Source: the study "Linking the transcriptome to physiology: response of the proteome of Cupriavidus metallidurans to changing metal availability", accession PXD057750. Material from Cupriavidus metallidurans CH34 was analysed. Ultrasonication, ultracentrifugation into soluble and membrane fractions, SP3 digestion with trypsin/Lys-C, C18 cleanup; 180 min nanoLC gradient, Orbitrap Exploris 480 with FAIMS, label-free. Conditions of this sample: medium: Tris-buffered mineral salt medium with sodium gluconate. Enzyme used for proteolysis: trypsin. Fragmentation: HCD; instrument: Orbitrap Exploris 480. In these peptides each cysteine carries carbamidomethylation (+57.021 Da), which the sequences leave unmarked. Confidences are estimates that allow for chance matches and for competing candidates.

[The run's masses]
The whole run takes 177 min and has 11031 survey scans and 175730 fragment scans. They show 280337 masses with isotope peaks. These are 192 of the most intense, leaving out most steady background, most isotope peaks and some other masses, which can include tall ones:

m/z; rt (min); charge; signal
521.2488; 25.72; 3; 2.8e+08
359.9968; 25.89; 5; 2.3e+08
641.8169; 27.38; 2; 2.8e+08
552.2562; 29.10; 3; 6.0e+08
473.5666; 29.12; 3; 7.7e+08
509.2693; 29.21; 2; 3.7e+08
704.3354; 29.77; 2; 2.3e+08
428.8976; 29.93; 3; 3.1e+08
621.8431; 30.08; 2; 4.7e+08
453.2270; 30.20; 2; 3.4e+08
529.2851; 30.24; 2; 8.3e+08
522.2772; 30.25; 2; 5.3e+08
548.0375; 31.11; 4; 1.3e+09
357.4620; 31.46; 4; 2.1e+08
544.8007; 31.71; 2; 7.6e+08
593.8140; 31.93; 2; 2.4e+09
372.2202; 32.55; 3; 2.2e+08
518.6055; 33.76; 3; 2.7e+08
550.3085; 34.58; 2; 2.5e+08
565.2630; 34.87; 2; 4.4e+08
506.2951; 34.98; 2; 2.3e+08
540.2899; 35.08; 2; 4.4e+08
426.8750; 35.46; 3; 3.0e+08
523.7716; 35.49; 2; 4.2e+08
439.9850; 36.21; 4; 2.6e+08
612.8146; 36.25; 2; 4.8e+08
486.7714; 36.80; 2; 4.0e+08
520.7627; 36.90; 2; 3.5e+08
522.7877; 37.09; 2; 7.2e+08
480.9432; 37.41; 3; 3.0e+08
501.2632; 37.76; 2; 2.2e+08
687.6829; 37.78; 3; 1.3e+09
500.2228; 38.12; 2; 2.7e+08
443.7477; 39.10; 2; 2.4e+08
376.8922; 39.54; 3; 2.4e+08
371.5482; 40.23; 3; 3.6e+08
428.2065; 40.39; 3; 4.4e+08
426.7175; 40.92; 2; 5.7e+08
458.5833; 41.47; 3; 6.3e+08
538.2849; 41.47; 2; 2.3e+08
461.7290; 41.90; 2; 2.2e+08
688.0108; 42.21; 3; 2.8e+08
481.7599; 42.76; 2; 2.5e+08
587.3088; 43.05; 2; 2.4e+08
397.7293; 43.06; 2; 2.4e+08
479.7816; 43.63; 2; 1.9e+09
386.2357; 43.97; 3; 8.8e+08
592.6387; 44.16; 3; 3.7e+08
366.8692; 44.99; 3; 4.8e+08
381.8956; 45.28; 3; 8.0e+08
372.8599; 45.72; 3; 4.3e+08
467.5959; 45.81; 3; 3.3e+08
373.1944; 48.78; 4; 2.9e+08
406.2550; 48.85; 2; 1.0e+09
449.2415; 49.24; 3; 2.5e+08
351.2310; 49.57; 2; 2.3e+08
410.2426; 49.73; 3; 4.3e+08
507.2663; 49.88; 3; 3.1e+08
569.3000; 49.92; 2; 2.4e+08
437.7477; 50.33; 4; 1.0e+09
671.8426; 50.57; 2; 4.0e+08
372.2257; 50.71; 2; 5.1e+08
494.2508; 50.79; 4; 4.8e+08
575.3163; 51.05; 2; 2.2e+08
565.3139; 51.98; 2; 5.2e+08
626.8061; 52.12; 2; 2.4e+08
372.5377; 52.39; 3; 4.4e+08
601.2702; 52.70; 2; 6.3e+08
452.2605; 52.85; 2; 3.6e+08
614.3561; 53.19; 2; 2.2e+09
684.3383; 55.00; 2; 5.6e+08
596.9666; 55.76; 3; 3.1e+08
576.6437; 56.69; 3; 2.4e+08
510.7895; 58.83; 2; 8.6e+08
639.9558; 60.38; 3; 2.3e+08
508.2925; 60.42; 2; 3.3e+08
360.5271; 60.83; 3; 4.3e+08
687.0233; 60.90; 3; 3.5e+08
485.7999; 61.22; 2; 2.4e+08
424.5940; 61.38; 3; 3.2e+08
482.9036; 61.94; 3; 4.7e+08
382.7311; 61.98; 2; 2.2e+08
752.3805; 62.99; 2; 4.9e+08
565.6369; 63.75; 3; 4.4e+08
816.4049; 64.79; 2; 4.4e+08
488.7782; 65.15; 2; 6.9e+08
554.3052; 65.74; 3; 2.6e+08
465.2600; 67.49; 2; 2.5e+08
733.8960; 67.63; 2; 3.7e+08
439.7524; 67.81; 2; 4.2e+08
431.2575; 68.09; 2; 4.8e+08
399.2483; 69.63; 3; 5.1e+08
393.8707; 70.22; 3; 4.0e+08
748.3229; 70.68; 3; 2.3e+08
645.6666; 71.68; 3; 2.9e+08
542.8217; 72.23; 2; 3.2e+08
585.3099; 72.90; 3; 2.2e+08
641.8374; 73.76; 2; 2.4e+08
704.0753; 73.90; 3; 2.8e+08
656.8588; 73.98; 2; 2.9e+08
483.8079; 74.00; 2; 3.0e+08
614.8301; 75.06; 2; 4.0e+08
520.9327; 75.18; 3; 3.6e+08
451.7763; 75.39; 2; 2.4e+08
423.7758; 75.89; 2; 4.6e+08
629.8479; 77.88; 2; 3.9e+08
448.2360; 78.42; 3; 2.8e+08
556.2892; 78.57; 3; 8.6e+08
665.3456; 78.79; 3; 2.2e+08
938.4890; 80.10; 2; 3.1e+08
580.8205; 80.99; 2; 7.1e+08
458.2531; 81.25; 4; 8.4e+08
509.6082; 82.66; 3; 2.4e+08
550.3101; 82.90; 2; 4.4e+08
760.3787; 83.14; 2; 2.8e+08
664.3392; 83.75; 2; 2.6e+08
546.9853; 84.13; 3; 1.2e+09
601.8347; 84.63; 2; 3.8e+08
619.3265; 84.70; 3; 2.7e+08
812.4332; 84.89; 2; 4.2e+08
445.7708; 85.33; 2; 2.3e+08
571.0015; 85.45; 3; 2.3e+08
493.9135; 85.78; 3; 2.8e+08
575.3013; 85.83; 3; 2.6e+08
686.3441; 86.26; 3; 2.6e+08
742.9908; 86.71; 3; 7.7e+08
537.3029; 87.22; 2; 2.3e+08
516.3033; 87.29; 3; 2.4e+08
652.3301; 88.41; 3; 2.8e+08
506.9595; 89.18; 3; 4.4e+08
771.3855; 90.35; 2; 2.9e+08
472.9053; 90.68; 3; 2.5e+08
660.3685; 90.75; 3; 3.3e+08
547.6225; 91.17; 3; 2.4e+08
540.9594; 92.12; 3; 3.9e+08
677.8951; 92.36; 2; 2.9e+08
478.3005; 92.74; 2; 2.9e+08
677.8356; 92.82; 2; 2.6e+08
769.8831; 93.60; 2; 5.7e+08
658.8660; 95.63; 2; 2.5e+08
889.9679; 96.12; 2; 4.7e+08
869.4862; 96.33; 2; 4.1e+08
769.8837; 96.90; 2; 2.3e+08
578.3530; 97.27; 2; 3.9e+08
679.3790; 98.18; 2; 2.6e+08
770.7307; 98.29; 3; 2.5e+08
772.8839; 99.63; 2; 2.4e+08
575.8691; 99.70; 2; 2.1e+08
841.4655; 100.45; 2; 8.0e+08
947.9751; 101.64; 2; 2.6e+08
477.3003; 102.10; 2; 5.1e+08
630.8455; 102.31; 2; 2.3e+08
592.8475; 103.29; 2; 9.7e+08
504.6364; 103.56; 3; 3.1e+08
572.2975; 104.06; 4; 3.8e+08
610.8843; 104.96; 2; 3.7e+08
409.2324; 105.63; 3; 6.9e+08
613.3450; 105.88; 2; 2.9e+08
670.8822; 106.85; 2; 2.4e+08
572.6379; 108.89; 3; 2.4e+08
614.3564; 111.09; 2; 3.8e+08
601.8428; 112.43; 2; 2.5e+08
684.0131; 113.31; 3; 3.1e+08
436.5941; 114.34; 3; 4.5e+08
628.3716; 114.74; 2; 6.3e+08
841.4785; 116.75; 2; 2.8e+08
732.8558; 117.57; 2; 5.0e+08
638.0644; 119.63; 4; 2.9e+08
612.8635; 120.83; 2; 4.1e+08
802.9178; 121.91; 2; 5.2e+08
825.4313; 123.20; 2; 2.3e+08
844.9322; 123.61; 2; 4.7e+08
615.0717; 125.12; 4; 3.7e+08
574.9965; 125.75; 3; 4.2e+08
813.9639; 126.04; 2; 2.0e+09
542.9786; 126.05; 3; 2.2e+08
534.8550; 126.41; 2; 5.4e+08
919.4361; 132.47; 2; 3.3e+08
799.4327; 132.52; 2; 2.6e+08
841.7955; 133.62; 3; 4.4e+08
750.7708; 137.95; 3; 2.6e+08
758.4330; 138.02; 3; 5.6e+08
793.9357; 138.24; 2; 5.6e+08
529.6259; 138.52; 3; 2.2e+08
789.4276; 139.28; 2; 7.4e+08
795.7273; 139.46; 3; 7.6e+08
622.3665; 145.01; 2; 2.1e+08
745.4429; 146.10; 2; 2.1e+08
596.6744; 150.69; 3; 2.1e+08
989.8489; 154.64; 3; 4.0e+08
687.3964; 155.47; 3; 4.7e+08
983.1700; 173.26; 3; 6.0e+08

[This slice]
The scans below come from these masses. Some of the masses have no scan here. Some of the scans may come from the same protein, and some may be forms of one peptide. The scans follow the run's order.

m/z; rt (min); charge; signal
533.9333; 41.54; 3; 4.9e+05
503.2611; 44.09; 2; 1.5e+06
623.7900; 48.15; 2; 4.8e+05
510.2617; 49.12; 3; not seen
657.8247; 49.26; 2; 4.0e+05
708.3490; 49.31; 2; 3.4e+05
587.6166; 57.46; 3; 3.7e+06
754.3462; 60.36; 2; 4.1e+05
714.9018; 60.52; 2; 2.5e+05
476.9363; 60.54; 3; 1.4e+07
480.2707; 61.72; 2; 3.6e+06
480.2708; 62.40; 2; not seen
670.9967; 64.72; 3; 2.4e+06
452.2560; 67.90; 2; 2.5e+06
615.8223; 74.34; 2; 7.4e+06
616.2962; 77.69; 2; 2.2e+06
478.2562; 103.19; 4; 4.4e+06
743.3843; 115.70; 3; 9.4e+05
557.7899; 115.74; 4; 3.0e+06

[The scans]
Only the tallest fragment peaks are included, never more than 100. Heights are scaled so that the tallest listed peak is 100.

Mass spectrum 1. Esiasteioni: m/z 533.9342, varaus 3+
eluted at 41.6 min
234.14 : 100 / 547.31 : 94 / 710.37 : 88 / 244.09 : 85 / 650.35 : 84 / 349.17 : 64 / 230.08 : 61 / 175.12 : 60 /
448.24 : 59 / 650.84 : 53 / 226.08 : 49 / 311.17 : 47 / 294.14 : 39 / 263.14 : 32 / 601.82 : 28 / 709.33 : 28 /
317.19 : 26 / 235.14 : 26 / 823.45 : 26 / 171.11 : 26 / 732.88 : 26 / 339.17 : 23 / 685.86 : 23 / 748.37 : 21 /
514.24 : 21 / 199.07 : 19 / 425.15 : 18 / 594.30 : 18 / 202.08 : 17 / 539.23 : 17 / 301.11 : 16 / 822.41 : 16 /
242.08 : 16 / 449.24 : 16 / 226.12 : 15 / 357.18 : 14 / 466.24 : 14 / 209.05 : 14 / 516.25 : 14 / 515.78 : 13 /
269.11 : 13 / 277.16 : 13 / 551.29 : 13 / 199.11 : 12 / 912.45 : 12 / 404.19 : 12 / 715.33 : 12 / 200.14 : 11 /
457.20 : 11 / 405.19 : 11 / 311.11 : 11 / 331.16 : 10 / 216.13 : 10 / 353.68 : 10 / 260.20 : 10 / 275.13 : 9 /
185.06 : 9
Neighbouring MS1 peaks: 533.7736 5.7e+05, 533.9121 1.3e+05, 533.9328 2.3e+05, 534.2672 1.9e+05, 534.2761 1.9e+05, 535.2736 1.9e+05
Explained peaks:
y1 175.12
a2 202.08
b2 230.08
b3 301.11
y3 317.19
y9 2+ 515.78
RPFD internal 516.25
y10 2+ 551.29
y11 2+ 601.82
y12 2+ 650.35
y13 2+ 685.86
Top candidate: NDAPTATPRPFDAAR, very high
Protein: 3-oxoacyl-(Acyl carrier protein) synthase II (fabB, Q1LF19)

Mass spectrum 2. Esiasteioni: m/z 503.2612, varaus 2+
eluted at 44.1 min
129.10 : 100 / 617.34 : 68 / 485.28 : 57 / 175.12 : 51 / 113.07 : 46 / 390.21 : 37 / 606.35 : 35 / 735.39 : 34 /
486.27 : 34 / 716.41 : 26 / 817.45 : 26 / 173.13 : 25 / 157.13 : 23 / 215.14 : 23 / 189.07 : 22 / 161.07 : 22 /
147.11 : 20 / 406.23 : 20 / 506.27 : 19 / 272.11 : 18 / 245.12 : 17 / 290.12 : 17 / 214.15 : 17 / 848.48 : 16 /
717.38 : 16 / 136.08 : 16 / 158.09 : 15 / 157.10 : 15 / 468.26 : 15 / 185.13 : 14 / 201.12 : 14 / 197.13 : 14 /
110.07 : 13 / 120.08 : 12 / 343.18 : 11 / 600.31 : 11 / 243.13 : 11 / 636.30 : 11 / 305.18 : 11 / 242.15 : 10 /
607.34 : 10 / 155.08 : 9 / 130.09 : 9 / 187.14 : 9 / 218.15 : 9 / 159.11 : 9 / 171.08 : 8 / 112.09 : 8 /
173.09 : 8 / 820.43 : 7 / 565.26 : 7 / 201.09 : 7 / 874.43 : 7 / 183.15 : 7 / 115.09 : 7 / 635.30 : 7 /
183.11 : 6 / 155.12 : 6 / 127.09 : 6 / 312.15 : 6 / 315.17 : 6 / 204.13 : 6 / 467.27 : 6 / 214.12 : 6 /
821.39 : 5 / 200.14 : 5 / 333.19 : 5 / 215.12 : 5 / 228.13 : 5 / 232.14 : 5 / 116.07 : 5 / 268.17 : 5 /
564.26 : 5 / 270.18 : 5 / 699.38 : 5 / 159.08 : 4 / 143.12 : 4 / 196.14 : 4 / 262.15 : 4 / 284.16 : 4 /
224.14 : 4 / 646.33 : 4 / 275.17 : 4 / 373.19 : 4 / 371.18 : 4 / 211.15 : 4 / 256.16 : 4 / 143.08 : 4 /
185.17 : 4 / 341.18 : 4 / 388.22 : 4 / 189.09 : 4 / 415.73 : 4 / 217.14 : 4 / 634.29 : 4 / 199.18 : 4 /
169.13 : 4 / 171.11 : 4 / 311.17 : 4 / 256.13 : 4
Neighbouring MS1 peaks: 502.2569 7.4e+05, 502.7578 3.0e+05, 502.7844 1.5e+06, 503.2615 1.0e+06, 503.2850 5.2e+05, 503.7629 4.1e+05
Explained peaks:
imm(R-NH3) 112.09
y1-NH3 158.09
a2 161.07
y1 175.12
b2 189.07
y2-NH3 215.12
y2 232.14
b3-H2O 272.11
b3 290.12
TVN internal 315.17
y3 333.19
y4-NH3 373.19
y4 390.21
y5-H2O 485.28
y5-NH3 486.27
y6-NH3 600.31
y6 617.34
y7-NH3 699.38
y7 716.41
y8 817.45
Top candidate: GMTVNLGTGR, very high
Protein: UDP-glucose 4-epimerase (Rmet_3676, Q1LH28)
Another precursor seems to contribute: GVIETVTSAK, 2+, precursor 502.78. Ions: y1 147.11, b2 157.10, y2 218.15, b3 270.18, y3 305.18, y4 406.23, y6 606.35, y7 735.39

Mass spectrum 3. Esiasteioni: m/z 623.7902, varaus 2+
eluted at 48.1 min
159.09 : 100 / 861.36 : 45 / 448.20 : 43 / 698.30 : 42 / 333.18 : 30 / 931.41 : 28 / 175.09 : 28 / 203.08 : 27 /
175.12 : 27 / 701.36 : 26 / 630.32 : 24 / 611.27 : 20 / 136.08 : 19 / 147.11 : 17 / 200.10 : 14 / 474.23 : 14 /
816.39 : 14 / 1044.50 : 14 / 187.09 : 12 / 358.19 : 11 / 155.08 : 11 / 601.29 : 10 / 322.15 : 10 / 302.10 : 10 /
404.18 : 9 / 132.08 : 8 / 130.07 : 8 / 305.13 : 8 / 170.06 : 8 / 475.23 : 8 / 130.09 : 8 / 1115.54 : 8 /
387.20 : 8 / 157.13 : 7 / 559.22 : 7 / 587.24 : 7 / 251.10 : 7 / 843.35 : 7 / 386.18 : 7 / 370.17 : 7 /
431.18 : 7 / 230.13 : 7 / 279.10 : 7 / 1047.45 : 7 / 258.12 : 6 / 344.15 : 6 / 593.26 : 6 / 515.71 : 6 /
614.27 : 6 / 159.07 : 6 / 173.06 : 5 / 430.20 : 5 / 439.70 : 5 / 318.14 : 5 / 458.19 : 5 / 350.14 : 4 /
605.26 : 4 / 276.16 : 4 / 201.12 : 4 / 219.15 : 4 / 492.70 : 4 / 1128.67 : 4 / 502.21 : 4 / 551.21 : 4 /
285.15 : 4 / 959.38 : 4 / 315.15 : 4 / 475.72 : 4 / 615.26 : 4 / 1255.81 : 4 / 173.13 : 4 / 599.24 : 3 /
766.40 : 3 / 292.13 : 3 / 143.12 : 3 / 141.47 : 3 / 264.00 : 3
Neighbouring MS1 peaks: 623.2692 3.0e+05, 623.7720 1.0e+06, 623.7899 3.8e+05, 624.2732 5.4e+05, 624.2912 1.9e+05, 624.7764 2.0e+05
Explained peaks:
a2 175.09
y1 175.12
b2 203.08
DDA internal 302.10
LDD internal 344.15
y3-NH3 370.17
y3 387.20
y4 474.23
b6-H2O 599.24
y6 630.32
y7 701.36
y8 816.39
y9 931.41
y10 1044.50
y11 1115.54
Top candidate: MALDDAGVSPDR, very high
Protein: 3-oxoacyl-(Acyl carrier protein) synthase II (fabB, Q1LF19)

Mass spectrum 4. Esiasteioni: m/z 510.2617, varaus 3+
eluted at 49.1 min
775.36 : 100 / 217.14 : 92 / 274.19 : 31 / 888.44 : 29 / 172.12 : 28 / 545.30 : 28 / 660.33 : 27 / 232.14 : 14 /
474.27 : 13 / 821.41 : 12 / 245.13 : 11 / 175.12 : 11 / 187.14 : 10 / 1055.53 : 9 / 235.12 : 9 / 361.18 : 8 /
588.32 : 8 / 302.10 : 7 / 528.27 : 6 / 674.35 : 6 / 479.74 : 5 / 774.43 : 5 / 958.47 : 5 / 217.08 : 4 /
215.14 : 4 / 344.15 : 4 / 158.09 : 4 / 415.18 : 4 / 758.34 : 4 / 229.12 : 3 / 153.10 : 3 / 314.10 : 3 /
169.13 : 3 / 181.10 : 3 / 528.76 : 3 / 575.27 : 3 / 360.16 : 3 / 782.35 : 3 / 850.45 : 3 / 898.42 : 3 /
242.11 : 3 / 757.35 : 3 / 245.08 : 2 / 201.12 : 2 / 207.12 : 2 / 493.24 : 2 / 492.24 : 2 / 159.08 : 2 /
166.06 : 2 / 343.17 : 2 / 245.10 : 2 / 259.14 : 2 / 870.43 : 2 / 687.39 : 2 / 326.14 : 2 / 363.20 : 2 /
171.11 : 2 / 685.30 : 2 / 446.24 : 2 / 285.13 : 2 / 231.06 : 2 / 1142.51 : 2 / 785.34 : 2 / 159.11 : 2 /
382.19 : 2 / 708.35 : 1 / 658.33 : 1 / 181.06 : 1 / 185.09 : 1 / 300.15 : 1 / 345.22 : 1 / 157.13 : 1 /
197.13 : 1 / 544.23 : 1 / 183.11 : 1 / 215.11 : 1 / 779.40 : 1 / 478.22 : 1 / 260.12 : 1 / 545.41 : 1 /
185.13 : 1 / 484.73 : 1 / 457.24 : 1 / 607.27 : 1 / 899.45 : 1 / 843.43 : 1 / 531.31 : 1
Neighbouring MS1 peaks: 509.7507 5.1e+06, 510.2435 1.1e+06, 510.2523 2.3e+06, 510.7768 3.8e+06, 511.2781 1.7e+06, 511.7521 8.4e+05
Explained peaks:
y1-NH3 158.09
y1 175.12
a2 187.14
b2-H2O 197.13
b2 215.14
y2 274.19
y4 446.24
y8 2+ 479.74
y9 2+ 528.27
y6 674.35
y13 2+ 708.35
y7 821.41
y8 958.47
y9 1055.53
Top candidate: ITGTTPHFVEGDVR, very high
Protein: UDP-glucose 4-epimerase (Rmet_3676, Q1LH28)
Another precursor seems to contribute: MLDDALEGR, 2+, precursor 510.24. Ions: y2 232.14, b2 245.13, b3 360.16, y3 361.18, y4 474.27, y5 545.30, y6 660.33, y7 775.36, y8 888.44

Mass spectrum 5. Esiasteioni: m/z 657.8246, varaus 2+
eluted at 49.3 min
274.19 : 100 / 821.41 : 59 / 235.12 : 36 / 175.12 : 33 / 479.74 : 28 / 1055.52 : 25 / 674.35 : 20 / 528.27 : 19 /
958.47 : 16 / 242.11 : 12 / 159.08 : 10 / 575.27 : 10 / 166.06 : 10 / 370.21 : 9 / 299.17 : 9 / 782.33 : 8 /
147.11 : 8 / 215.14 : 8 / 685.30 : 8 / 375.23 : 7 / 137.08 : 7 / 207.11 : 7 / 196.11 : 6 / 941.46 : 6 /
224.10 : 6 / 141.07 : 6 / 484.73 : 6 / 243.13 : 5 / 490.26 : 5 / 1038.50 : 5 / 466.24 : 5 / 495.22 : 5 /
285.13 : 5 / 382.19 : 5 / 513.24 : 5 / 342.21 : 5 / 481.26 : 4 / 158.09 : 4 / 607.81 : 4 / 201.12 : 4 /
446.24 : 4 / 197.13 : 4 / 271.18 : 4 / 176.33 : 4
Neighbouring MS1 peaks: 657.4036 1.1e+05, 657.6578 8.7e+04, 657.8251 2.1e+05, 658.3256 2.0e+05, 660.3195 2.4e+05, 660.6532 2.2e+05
Compared with scan 4, this peptide measures about 214.13 Da lighter. The peaks in common include scan 4's y2, y4, y6, y7, y8, y8 2+, y9 and y9 2+.
Explained peaks:
b2-H2O 141.07
y1-NH3 158.09
b2 159.08
y1 175.12
PH internal 235.12
b3-H2O 242.11
y2 274.19
HF internal 285.13
PHF internal 382.19
y4 446.24
y8 2+ 479.74
PHFV internal 481.26
y9 2+ 528.27
y5 575.27
y6 674.35
y7 821.41
y8-NH3 941.46
y8 958.47
y9-NH3 1038.50
y9 1055.52
Top candidate: GTTPHFVEGDVR, very high
Protein: UDP-glucose 4-epimerase (Rmet_3676, Q1LH28)

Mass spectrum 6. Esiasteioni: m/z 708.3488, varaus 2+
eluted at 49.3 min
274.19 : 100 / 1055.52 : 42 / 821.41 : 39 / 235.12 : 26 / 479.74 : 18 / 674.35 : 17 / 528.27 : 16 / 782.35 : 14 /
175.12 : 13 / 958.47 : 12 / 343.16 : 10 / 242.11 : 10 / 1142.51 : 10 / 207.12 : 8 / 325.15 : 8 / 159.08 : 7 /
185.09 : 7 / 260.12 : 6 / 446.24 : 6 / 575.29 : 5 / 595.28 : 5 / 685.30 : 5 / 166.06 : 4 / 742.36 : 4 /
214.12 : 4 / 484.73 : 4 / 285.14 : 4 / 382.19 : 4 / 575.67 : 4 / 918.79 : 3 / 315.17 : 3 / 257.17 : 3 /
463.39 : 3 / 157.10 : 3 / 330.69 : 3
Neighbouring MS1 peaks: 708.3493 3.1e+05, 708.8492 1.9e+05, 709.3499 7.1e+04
Relative to scan 5, the neutral mass is about 101.05 Da heavier. The peaks in common include scan 5's y4, y5, y6, y7, y8, y8 2+, y9 and y9 2+. Shifted by that mass: scan 5's b2 to 260.12 (b3 here).
Explained peaks:
b2 159.08
y1 175.12
PH-CO internal 207.12
PH internal 235.12
b3-H2O 242.11
y2-NH3 257.17
b3 260.12
y2 274.19
HF internal 285.14
b4-H2O 343.16
PHF internal 382.19
y4 446.24
y8 2+ 479.74
y9 2+ 528.27
y5 575.29
b6 595.28
y6 674.35
b7 742.36
y7 821.41
y8 958.47
y9 1055.52
b11 1142.51
Top candidate: TGTTPHFVEGDVR, very high
Protein: UDP-glucose 4-epimerase (Rmet_3676, Q1LH28)

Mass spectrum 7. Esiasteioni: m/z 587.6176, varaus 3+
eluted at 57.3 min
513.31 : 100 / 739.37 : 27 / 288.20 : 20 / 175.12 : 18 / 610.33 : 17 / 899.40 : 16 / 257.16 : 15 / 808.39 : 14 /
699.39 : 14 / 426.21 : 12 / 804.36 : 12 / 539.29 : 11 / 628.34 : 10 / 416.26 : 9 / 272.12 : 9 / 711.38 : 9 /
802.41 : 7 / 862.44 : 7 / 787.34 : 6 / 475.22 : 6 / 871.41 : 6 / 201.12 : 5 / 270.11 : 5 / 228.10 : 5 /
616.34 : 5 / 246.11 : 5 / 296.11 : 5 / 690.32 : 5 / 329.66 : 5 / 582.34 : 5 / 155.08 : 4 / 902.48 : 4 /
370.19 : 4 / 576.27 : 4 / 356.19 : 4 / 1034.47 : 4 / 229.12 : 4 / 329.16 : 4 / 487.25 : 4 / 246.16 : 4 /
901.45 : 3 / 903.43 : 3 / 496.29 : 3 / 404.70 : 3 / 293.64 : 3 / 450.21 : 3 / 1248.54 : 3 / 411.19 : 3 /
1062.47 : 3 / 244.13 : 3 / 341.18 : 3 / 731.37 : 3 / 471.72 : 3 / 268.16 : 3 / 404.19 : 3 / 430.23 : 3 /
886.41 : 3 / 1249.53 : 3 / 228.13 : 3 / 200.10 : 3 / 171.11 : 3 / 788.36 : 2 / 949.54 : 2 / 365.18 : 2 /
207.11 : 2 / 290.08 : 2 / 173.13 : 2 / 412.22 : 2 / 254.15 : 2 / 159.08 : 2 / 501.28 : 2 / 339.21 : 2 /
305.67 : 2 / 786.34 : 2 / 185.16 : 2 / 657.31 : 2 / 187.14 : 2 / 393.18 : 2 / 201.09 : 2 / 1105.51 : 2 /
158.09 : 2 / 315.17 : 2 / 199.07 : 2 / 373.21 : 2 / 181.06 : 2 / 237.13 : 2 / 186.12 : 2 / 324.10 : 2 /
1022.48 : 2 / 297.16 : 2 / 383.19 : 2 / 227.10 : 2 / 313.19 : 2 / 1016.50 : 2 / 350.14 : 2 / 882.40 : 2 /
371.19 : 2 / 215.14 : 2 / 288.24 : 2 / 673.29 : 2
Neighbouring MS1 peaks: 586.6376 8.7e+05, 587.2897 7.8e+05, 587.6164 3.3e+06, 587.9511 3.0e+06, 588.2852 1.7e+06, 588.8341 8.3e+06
Explained peaks:
PG internal 155.08
y1-NH3 158.09
GI internal 171.11
y1 175.12
AE internal 201.09
DI-CO internal 201.12
DI internal 229.12
b2-NH3 237.13
y2 246.16
y5 2+ 257.16
PGI internal 268.16
PGD internal 270.11
EC internal 290.08
CY-CO internal 296.11
b6-NH3 2+ 297.16
b6 2+ 305.67
CY internal 324.10
PGIA internal 339.21
YAD internal 350.14
b7 2+ 370.19
PGDI internal 383.19
y4 416.26
b4 426.21
b8 2+ 450.21
y5-NH3 496.29
y5 513.31
b5 539.29
b6 610.33
y6 628.34
b12 2+ 673.29
a7 711.38
b7 739.37
y8 862.44
a8 871.41
b8 899.40
y9 1022.48
a9 1034.47
b9 1062.47
Top candidate: RPGDIAECYADPGIAR, very high
Protein: UDP-glucose 4-epimerase (Rmet_3676, Q1LH28)
Another precursor seems to contribute: HVHPDAMATVIVGGPEK, 3+, precursor 586.64. Ions: y3 373.21, y4 430.23, y5 487.25, b6 657.31, b7 788.36

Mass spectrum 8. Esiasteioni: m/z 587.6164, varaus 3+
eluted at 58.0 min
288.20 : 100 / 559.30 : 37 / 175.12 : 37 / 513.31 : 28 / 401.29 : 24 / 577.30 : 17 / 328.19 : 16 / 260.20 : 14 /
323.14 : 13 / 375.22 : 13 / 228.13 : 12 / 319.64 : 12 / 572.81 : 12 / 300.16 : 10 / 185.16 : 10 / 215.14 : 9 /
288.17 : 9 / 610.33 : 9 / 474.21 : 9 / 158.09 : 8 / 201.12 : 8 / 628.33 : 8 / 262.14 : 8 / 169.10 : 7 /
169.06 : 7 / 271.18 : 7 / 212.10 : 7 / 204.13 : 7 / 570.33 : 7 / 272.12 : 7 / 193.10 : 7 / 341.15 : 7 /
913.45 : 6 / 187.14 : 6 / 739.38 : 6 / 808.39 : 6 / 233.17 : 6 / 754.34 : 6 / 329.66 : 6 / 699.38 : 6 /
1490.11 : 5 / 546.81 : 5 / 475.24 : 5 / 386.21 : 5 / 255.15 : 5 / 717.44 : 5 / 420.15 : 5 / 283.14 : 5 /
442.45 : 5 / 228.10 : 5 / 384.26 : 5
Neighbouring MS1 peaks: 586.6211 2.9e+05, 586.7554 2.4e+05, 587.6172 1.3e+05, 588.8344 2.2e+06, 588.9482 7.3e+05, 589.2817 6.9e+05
Same precursor as scan 7. The peaks in common include scan 7's b6, y1, y5 and y6.
Explained peaks:
y1-NH3 158.09
y1 175.12
y5 513.31
b6 610.33
y6 628.33
y7 699.38
y14 2+ 754.34
Top candidate: RPGDIAECYADPGIAR, high
Protein: UDP-glucose 4-epimerase (Rmet_3676, Q1LH28)

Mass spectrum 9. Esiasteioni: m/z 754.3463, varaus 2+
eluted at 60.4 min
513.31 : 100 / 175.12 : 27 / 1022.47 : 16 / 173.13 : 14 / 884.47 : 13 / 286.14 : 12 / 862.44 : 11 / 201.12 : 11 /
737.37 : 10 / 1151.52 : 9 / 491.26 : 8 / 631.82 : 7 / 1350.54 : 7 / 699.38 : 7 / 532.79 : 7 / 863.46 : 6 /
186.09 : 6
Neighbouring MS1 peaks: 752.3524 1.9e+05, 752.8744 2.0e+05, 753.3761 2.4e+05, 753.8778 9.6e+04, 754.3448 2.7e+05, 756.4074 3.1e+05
Against scan 8, the neutral mass is about 253.15 Da lighter. Shared peaks include that scan's y1, y5 and y7.
Explained peaks:
y1 175.12
b3 286.14
y5 513.31
y7 699.38
y8 862.44
y9 1022.47
y10 1151.52
Top candidate: GDIAECYADPGIAR, very high
Protein: UDP-glucose 4-epimerase (Rmet_3676, Q1LH28)

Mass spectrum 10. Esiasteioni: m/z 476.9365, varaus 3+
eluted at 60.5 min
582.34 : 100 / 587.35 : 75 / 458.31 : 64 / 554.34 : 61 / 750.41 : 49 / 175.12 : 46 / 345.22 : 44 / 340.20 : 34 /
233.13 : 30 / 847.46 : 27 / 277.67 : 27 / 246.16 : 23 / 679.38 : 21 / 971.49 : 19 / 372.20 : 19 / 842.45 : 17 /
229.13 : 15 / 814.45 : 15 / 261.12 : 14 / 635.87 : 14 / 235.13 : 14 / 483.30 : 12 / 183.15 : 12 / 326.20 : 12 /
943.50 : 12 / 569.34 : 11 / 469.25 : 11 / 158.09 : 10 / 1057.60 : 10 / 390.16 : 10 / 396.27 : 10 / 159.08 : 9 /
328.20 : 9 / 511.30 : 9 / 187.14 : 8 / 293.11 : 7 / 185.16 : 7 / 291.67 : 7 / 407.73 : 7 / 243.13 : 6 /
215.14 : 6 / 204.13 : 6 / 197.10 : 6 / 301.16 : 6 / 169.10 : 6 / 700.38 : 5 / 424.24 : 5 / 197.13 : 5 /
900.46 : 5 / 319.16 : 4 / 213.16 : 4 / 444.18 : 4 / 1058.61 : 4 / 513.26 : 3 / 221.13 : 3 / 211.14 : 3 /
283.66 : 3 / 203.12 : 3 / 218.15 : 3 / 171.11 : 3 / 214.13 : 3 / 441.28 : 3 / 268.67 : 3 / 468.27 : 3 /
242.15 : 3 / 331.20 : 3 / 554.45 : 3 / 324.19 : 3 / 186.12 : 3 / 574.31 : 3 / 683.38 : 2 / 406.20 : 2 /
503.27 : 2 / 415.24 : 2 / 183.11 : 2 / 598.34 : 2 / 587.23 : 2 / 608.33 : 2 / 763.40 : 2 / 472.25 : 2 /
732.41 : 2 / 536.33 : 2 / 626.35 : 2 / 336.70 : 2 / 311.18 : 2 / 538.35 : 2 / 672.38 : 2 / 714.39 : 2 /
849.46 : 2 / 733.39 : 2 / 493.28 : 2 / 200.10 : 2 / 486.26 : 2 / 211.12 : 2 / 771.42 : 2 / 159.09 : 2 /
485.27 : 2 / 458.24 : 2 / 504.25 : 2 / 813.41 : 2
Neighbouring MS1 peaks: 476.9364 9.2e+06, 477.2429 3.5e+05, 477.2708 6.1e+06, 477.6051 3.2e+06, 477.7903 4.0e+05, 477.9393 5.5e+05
Explained peaks:
y1-NH3 158.09
b2 159.08
VA internal 171.11
y1 175.12
PI-CO internal 183.15
IV-CO internal 185.16
PI internal 211.14
IV internal 213.16
GR internal 214.13
EI-CO internal 215.14
y2-NH3 229.13
PY-CO internal 233.13
b5 2+ 235.13
EI internal 243.13
y2 246.16
PY internal 261.12
b6 2+ 291.67
YE internal 293.11
SGR internal 301.16
GRP internal 311.18
y3-NH3 328.20
b7-H2O 2+ 331.20
b7 2+ 340.20
y3 345.22
b4 372.20
YEI internal 406.20
y7-H2O 2+ 415.24
y7 2+ 424.24
y4-NH3 441.28
y4 458.31
b5 469.25
b9 2+ 486.26
a6 554.34
y5-H2O 569.34
b6 582.34
y5 587.35
y11 2+ 635.87
b7 679.38
y6-H2O 732.41
y6-NH3 733.39
y6 750.41
a8 814.45
b8 842.45
y7 847.46
a9 943.50
b9 971.49
y9 1057.60
Top candidate: ASGRPIPYEIVAR, very high
Protein: UDP-glucose 4-epimerase (Rmet_3676, Q1LH28)

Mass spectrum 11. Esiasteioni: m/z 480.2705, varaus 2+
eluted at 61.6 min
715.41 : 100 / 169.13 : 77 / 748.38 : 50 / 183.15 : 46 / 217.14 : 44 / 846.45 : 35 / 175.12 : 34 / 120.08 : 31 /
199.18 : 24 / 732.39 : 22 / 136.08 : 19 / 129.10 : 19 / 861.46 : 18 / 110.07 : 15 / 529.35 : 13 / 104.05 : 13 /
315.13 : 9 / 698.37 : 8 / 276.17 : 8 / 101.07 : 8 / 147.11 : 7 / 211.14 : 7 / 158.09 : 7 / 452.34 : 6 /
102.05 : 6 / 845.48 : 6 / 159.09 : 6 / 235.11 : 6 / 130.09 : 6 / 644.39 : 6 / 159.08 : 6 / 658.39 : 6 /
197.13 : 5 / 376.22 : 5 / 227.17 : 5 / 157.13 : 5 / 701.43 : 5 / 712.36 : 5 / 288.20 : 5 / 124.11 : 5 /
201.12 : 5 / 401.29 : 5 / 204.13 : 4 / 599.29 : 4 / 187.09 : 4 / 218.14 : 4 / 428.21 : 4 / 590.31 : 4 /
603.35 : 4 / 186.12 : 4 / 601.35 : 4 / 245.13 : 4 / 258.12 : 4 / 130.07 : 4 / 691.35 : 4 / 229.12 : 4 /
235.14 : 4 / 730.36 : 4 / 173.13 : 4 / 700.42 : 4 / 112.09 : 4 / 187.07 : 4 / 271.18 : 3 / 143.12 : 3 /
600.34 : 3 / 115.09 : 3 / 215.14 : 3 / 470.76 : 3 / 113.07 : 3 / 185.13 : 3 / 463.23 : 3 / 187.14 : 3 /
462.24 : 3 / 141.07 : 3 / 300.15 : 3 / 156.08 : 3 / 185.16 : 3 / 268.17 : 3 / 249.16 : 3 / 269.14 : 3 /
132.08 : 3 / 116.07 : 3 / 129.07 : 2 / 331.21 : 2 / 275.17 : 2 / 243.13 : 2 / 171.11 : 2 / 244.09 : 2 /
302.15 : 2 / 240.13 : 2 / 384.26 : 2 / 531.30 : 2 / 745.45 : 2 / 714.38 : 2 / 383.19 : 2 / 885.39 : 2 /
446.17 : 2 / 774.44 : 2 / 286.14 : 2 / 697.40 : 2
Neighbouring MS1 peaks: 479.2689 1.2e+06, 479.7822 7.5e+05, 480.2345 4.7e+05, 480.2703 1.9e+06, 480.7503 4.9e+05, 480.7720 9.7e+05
Explained peaks:
imm(Q) 101.07
imm(E) 102.05
imm(M) 104.05
imm(R-NH3) 112.09
y1-NH3 158.09
y1 175.12
a2 217.14
b2 245.13
y2-NH3 271.18
y2 288.20
b3 302.15
GEQ internal 315.13
y3-NH3 384.26
y3 401.29
GEQI internal 428.21
MGEQ internal 446.17
y4 529.35
y5 658.39
y6-H2O 697.40
y6 715.41
y7 846.45
Top candidate: LMGEQILR, very high
Protein: UDP-glucose 4-epimerase (Rmet_3676, Q1LH28)

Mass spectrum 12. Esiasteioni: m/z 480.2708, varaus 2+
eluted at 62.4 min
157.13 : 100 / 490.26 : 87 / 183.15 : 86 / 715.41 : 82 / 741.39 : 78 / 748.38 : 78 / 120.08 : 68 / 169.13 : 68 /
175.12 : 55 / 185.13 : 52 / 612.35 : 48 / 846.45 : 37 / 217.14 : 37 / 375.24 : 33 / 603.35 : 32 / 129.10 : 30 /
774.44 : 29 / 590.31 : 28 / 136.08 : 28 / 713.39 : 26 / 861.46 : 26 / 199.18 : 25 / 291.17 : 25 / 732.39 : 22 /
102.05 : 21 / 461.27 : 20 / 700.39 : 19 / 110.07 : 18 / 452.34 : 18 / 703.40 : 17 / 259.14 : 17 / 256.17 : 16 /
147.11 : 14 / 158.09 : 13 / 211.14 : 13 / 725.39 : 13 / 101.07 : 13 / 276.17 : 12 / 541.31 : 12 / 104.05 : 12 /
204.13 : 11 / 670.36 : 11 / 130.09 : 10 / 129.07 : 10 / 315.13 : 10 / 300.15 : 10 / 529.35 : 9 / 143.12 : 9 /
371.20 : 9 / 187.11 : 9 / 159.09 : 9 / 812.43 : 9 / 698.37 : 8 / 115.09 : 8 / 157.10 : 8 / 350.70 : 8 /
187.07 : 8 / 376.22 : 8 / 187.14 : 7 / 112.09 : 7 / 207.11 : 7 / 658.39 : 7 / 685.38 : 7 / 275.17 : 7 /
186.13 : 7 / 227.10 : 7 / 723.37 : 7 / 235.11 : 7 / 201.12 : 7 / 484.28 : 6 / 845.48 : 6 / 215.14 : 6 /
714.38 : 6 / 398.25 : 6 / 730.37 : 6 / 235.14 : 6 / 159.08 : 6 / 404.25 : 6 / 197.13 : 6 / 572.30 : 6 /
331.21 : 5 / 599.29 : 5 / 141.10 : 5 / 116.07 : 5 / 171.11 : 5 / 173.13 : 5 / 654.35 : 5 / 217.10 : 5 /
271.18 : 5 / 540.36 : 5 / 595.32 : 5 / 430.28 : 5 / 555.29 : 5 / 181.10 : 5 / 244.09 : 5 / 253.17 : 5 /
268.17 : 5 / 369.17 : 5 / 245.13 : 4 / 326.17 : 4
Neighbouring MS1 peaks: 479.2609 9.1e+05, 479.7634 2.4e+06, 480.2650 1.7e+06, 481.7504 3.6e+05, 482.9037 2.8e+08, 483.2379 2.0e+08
The same precursor as scan 11. The peaks in common include scan 11's b2, y1, y4, y5, y6 and y7.
Explained peaks:
imm(Q) 101.07
imm(E) 102.05
imm(M) 104.05
imm(R-NH3) 112.09
y1-NH3 158.09
y1 175.12
a2 217.14
b2 245.13
y2-NH3 271.18
y4 529.35
y5 658.39
y6 715.41
y7 846.45
Top candidate: LMGEQILR, high
Protein: UDP-glucose 4-epimerase (Rmet_3676, Q1LH28)
Another precursor seems to contribute: AGLRVDEPIDVTR, 3+, precursor 480.93. Ions: b2 129.07, y2 276.17, y3 375.24, b4 398.25, y4 490.26, y5 603.35, b6 612.35, y6 700.39, b7 741.39

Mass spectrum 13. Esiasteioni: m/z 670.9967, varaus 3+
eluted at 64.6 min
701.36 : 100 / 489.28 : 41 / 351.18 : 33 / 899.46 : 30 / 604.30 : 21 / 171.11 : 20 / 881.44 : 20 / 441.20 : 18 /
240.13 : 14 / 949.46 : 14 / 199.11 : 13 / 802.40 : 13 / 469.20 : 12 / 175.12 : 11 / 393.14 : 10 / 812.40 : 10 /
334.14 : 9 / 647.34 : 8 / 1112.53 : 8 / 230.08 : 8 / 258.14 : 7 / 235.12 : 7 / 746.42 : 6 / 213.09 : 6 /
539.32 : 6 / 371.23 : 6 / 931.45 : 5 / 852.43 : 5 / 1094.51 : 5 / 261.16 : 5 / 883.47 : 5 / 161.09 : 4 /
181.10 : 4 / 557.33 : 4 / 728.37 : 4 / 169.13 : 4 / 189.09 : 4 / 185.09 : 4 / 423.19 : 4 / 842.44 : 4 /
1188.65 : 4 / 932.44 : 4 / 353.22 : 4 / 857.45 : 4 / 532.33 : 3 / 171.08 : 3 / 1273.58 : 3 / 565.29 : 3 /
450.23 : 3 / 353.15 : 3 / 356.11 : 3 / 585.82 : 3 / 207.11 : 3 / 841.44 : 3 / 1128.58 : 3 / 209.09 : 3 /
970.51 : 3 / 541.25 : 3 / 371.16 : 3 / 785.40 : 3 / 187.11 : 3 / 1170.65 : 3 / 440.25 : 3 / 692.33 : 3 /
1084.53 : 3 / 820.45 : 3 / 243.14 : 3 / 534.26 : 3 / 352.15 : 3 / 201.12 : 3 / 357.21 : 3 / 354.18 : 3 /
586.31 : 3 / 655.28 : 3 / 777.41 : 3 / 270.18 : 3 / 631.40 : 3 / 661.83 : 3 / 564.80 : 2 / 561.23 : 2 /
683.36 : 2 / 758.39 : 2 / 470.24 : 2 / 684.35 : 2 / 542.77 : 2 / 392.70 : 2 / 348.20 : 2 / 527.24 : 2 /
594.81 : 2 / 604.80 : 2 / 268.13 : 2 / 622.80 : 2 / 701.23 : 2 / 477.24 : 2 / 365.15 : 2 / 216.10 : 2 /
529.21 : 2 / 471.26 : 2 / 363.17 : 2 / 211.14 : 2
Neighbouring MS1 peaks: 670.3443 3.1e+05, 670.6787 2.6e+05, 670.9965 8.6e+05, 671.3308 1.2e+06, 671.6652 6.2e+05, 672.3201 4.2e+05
Explained peaks:
PT-CO internal 171.11
y1 175.12
PT-H2O internal 181.10
PD-CO internal 185.09
SV internal 187.11
PT internal 199.11
LS internal 201.12
PD internal 213.09
GTG internal 216.10
GGD internal 230.08
b2-H2O 240.13
b2 258.14
y7 2+ 351.18
b3-H2O 353.22
TPDG internal 371.16
b3 371.23
y8-H2O 2+ 392.70
YGGD internal 393.14
b4-H2O 440.25
y9 2+ 450.23
y5-H2O 471.26
y5 489.28
PDGTGV internal 527.24
b5-H2O 539.32
b5 557.33
y6 604.30
y7 701.36
b7 777.41
y8 802.40
y9-H2O 881.44
y9 899.46
b9-H2O 931.45
b9-NH3 932.44
b9 949.46
a10 1084.53
b10-H2O 1094.51
b10 1112.53
y13-H2O 1273.58
Top candidate: EKLSVYGGDYPTPDGTGVR, very high
Protein: UDP-glucose 4-epimerase (Rmet_3676, Q1LH28)

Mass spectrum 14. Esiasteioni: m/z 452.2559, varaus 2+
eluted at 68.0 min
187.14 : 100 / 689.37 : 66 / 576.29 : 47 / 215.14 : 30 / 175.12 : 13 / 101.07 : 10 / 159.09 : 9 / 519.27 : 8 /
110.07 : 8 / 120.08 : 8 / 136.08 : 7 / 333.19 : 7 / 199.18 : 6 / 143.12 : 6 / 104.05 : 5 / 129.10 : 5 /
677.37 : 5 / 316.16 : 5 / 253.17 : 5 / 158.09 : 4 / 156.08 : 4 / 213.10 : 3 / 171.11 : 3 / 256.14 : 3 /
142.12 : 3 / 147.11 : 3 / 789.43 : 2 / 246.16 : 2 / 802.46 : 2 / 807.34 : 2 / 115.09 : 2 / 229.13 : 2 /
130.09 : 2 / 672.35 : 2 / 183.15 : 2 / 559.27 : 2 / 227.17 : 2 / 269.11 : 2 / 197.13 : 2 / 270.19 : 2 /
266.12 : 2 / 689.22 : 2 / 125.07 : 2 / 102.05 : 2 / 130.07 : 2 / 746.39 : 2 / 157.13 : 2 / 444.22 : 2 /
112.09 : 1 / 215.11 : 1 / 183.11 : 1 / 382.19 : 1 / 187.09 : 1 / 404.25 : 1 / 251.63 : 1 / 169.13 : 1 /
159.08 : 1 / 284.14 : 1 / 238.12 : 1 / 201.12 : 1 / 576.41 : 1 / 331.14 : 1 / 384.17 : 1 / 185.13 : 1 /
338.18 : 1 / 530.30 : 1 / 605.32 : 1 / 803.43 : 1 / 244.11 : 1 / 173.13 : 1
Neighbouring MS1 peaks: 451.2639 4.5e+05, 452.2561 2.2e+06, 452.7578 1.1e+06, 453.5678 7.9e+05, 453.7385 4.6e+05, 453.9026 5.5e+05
Explained peaks:
imm(R-NH3) 112.09
LG-CO internal 143.12
y1-NH3 158.09
SA internal 159.08
imm(W) 159.09
LG internal 171.11
y1 175.12
a2 187.14
b2-H2O 197.13
LL-CO internal 199.18
b2 215.14
LL internal 227.17
y2-NH3 229.13
GW internal 244.11
y2 246.16
y4-NH3 2+ 251.63
y3-NH3 316.16
GWS internal 331.14
y3 333.19
LGWS internal 444.22
y4 519.27
y5-NH3 559.27
y5 576.29
y6-NH3 672.35
y6 689.37
y7 802.46
Top candidate: TLLGWSAR, very high
Protein: UDP-glucose 4-epimerase (Rmet_3676, Q1LH28)

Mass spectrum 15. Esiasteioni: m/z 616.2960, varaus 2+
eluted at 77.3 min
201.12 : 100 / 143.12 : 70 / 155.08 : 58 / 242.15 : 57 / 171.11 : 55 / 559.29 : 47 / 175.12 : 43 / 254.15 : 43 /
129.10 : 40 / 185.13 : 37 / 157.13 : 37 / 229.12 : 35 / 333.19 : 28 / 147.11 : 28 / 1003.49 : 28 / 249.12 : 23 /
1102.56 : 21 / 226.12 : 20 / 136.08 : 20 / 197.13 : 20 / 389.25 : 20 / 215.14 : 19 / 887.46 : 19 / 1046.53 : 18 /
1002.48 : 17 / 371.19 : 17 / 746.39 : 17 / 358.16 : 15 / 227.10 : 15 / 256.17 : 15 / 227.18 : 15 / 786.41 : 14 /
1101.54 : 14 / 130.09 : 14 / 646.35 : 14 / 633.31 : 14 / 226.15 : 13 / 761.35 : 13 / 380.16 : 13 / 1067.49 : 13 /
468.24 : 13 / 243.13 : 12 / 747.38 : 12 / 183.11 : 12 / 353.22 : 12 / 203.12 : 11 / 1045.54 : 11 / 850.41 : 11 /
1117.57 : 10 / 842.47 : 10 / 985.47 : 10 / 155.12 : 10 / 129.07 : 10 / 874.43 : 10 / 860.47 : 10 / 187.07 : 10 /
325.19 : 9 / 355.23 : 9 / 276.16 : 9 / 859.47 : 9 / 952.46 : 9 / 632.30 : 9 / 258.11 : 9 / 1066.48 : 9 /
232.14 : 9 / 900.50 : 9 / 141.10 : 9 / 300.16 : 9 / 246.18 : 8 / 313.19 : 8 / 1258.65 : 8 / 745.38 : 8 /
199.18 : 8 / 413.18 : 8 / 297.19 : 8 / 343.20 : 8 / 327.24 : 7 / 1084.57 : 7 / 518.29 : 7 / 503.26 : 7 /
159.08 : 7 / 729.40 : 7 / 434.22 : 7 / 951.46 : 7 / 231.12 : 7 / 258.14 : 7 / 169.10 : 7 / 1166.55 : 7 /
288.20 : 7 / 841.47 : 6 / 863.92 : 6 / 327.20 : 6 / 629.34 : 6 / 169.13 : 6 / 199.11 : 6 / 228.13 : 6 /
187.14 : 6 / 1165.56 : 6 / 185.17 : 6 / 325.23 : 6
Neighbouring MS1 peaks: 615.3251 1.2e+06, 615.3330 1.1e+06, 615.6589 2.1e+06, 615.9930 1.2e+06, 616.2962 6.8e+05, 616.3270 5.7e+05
Explained peaks:
y1-H2O 129.10
y1-NH3 130.09
y1 147.11
a2 201.12
b2 229.12
y2 333.19
b3 358.16
PEW internal 413.18
y4 559.29
y6 761.35
y7 874.43
y8-H2O 985.47
Top candidate: DLEISDPEWK, very high
Protein: UDP-glucose 4-epimerase (Rmet_3676, Q1LH28)
Another precursor seems to contribute: AVALAPGVVDTGM(ox)QETIR, 3+, precursor 615.32. Ions: b2 171.11, y1 175.12, b3 242.15, y2 288.20, b4 355.23, y3 389.25, y4 518.29, y5 646.35, y7 850.41, y8 951.46, y9 1066.48, y10 1165.56

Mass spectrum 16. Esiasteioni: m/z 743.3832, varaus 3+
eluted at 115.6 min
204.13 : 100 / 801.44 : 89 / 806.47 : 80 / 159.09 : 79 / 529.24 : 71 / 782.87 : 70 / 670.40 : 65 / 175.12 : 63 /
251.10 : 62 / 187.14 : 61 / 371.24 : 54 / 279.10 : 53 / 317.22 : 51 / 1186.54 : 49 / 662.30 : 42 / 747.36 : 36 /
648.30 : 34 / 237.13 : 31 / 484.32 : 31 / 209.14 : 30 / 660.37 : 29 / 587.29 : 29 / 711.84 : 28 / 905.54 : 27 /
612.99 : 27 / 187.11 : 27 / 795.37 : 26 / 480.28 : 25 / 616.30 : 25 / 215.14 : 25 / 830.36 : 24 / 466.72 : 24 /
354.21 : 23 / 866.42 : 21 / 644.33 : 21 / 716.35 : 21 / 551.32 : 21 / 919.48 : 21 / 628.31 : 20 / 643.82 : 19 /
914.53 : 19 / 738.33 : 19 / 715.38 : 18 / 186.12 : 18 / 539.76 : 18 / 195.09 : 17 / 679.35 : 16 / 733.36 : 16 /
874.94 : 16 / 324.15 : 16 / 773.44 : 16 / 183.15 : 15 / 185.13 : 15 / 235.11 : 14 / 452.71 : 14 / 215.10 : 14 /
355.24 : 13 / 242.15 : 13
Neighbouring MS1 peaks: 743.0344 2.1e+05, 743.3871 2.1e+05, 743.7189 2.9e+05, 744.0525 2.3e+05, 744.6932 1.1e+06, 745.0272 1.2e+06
Explained peaks:
LA internal 185.13
y2-H2O 186.12
y2-NH3 187.11
GH internal 195.09
y2 204.13
HV-CO internal 209.14
AY internal 235.11
HV internal 237.13
VAA internal 242.15
a2 251.10
b2 279.10
y3 317.22
y4 480.28
b4 529.24
y5 551.32
y18 3+ 612.99
b5 628.31
b12 2+ 662.30
b13 2+ 711.84
b14 2+ 747.36
b15 2+ 782.87
y8 806.47
b7 830.36
b17 2+ 874.94
y9 905.54
b11 1186.54
Top candidate: DYIHVSDLADGHVAALAYLGK, very high
Protein: UDP-glucose 4-epimerase (Rmet_3676, Q1LH28)

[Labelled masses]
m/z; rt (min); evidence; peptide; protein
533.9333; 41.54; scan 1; NDAPTATPRPFDAAR; fabB
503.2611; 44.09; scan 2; GMTVNLGTGR; UDP-glucose 4-epimerase (Q1LH28)
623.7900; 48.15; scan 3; MALDDAGVSPDR; fabB
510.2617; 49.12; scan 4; ITGTTPHFVEGDVR; UDP-glucose 4-epimerase (Q1LH28)
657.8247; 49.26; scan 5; GTTPHFVEGDVR; UDP-glucose 4-epimerase (Q1LH28)
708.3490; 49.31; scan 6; TGTTPHFVEGDVR; UDP-glucose 4-epimerase (Q1LH28)
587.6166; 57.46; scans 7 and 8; RPGDIAECYADPGIAR; UDP-glucose 4-epimerase (Q1LH28)
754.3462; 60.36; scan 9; GDIAECYADPGIAR; UDP-glucose 4-epimerase (Q1LH28)
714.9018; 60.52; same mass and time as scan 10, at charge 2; ASGRPIPYEIVAR; UDP-glucose 4-epimerase (Q1LH28)
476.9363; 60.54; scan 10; ASGRPIPYEIVAR; UDP-glucose 4-epimerase (Q1LH28)
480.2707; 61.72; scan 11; LMGEQILR; UDP-glucose 4-epimerase (Q1LH28)
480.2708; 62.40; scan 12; LMGEQILR; UDP-glucose 4-epimerase (Q1LH28)
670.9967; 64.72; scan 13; EKLSVYGGDYPTPDGTGVR; UDP-glucose 4-epimerase (Q1LH28)
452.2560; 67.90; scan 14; TLLGWSAR; UDP-glucose 4-epimerase (Q1LH28)
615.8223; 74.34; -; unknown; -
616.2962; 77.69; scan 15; DLEISDPEWK; UDP-glucose 4-epimerase (Q1LH28)
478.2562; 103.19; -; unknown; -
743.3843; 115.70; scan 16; DYIHVSDLADGHVAALAYLGK; UDP-glucose 4-epimerase (Q1LH28)
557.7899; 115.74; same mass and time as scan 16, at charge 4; DYIHVSDLADGHVAALAYLGK; UDP-glucose 4-epimerase (Q1LH28)

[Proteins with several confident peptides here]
- Scans 1 and 3: 2 peptides of 3-oxoacyl-(Acyl carrier protein) synthase II (fabB, Q1LF19). These scans cover residues 212-226 and 283-294 of its 409 residues.
- Scans 2, 4, 5, 6, 7, 8, 9, 10, 11, 12, 13, 14, 15 and 16: 12 peptides of UDP-glucose 4-epimerase (Rmet_3676, Q1LH28). These scans cover residues 49-62, 155-172, 214-253, 257-266 and 280-316 of its 339 residues.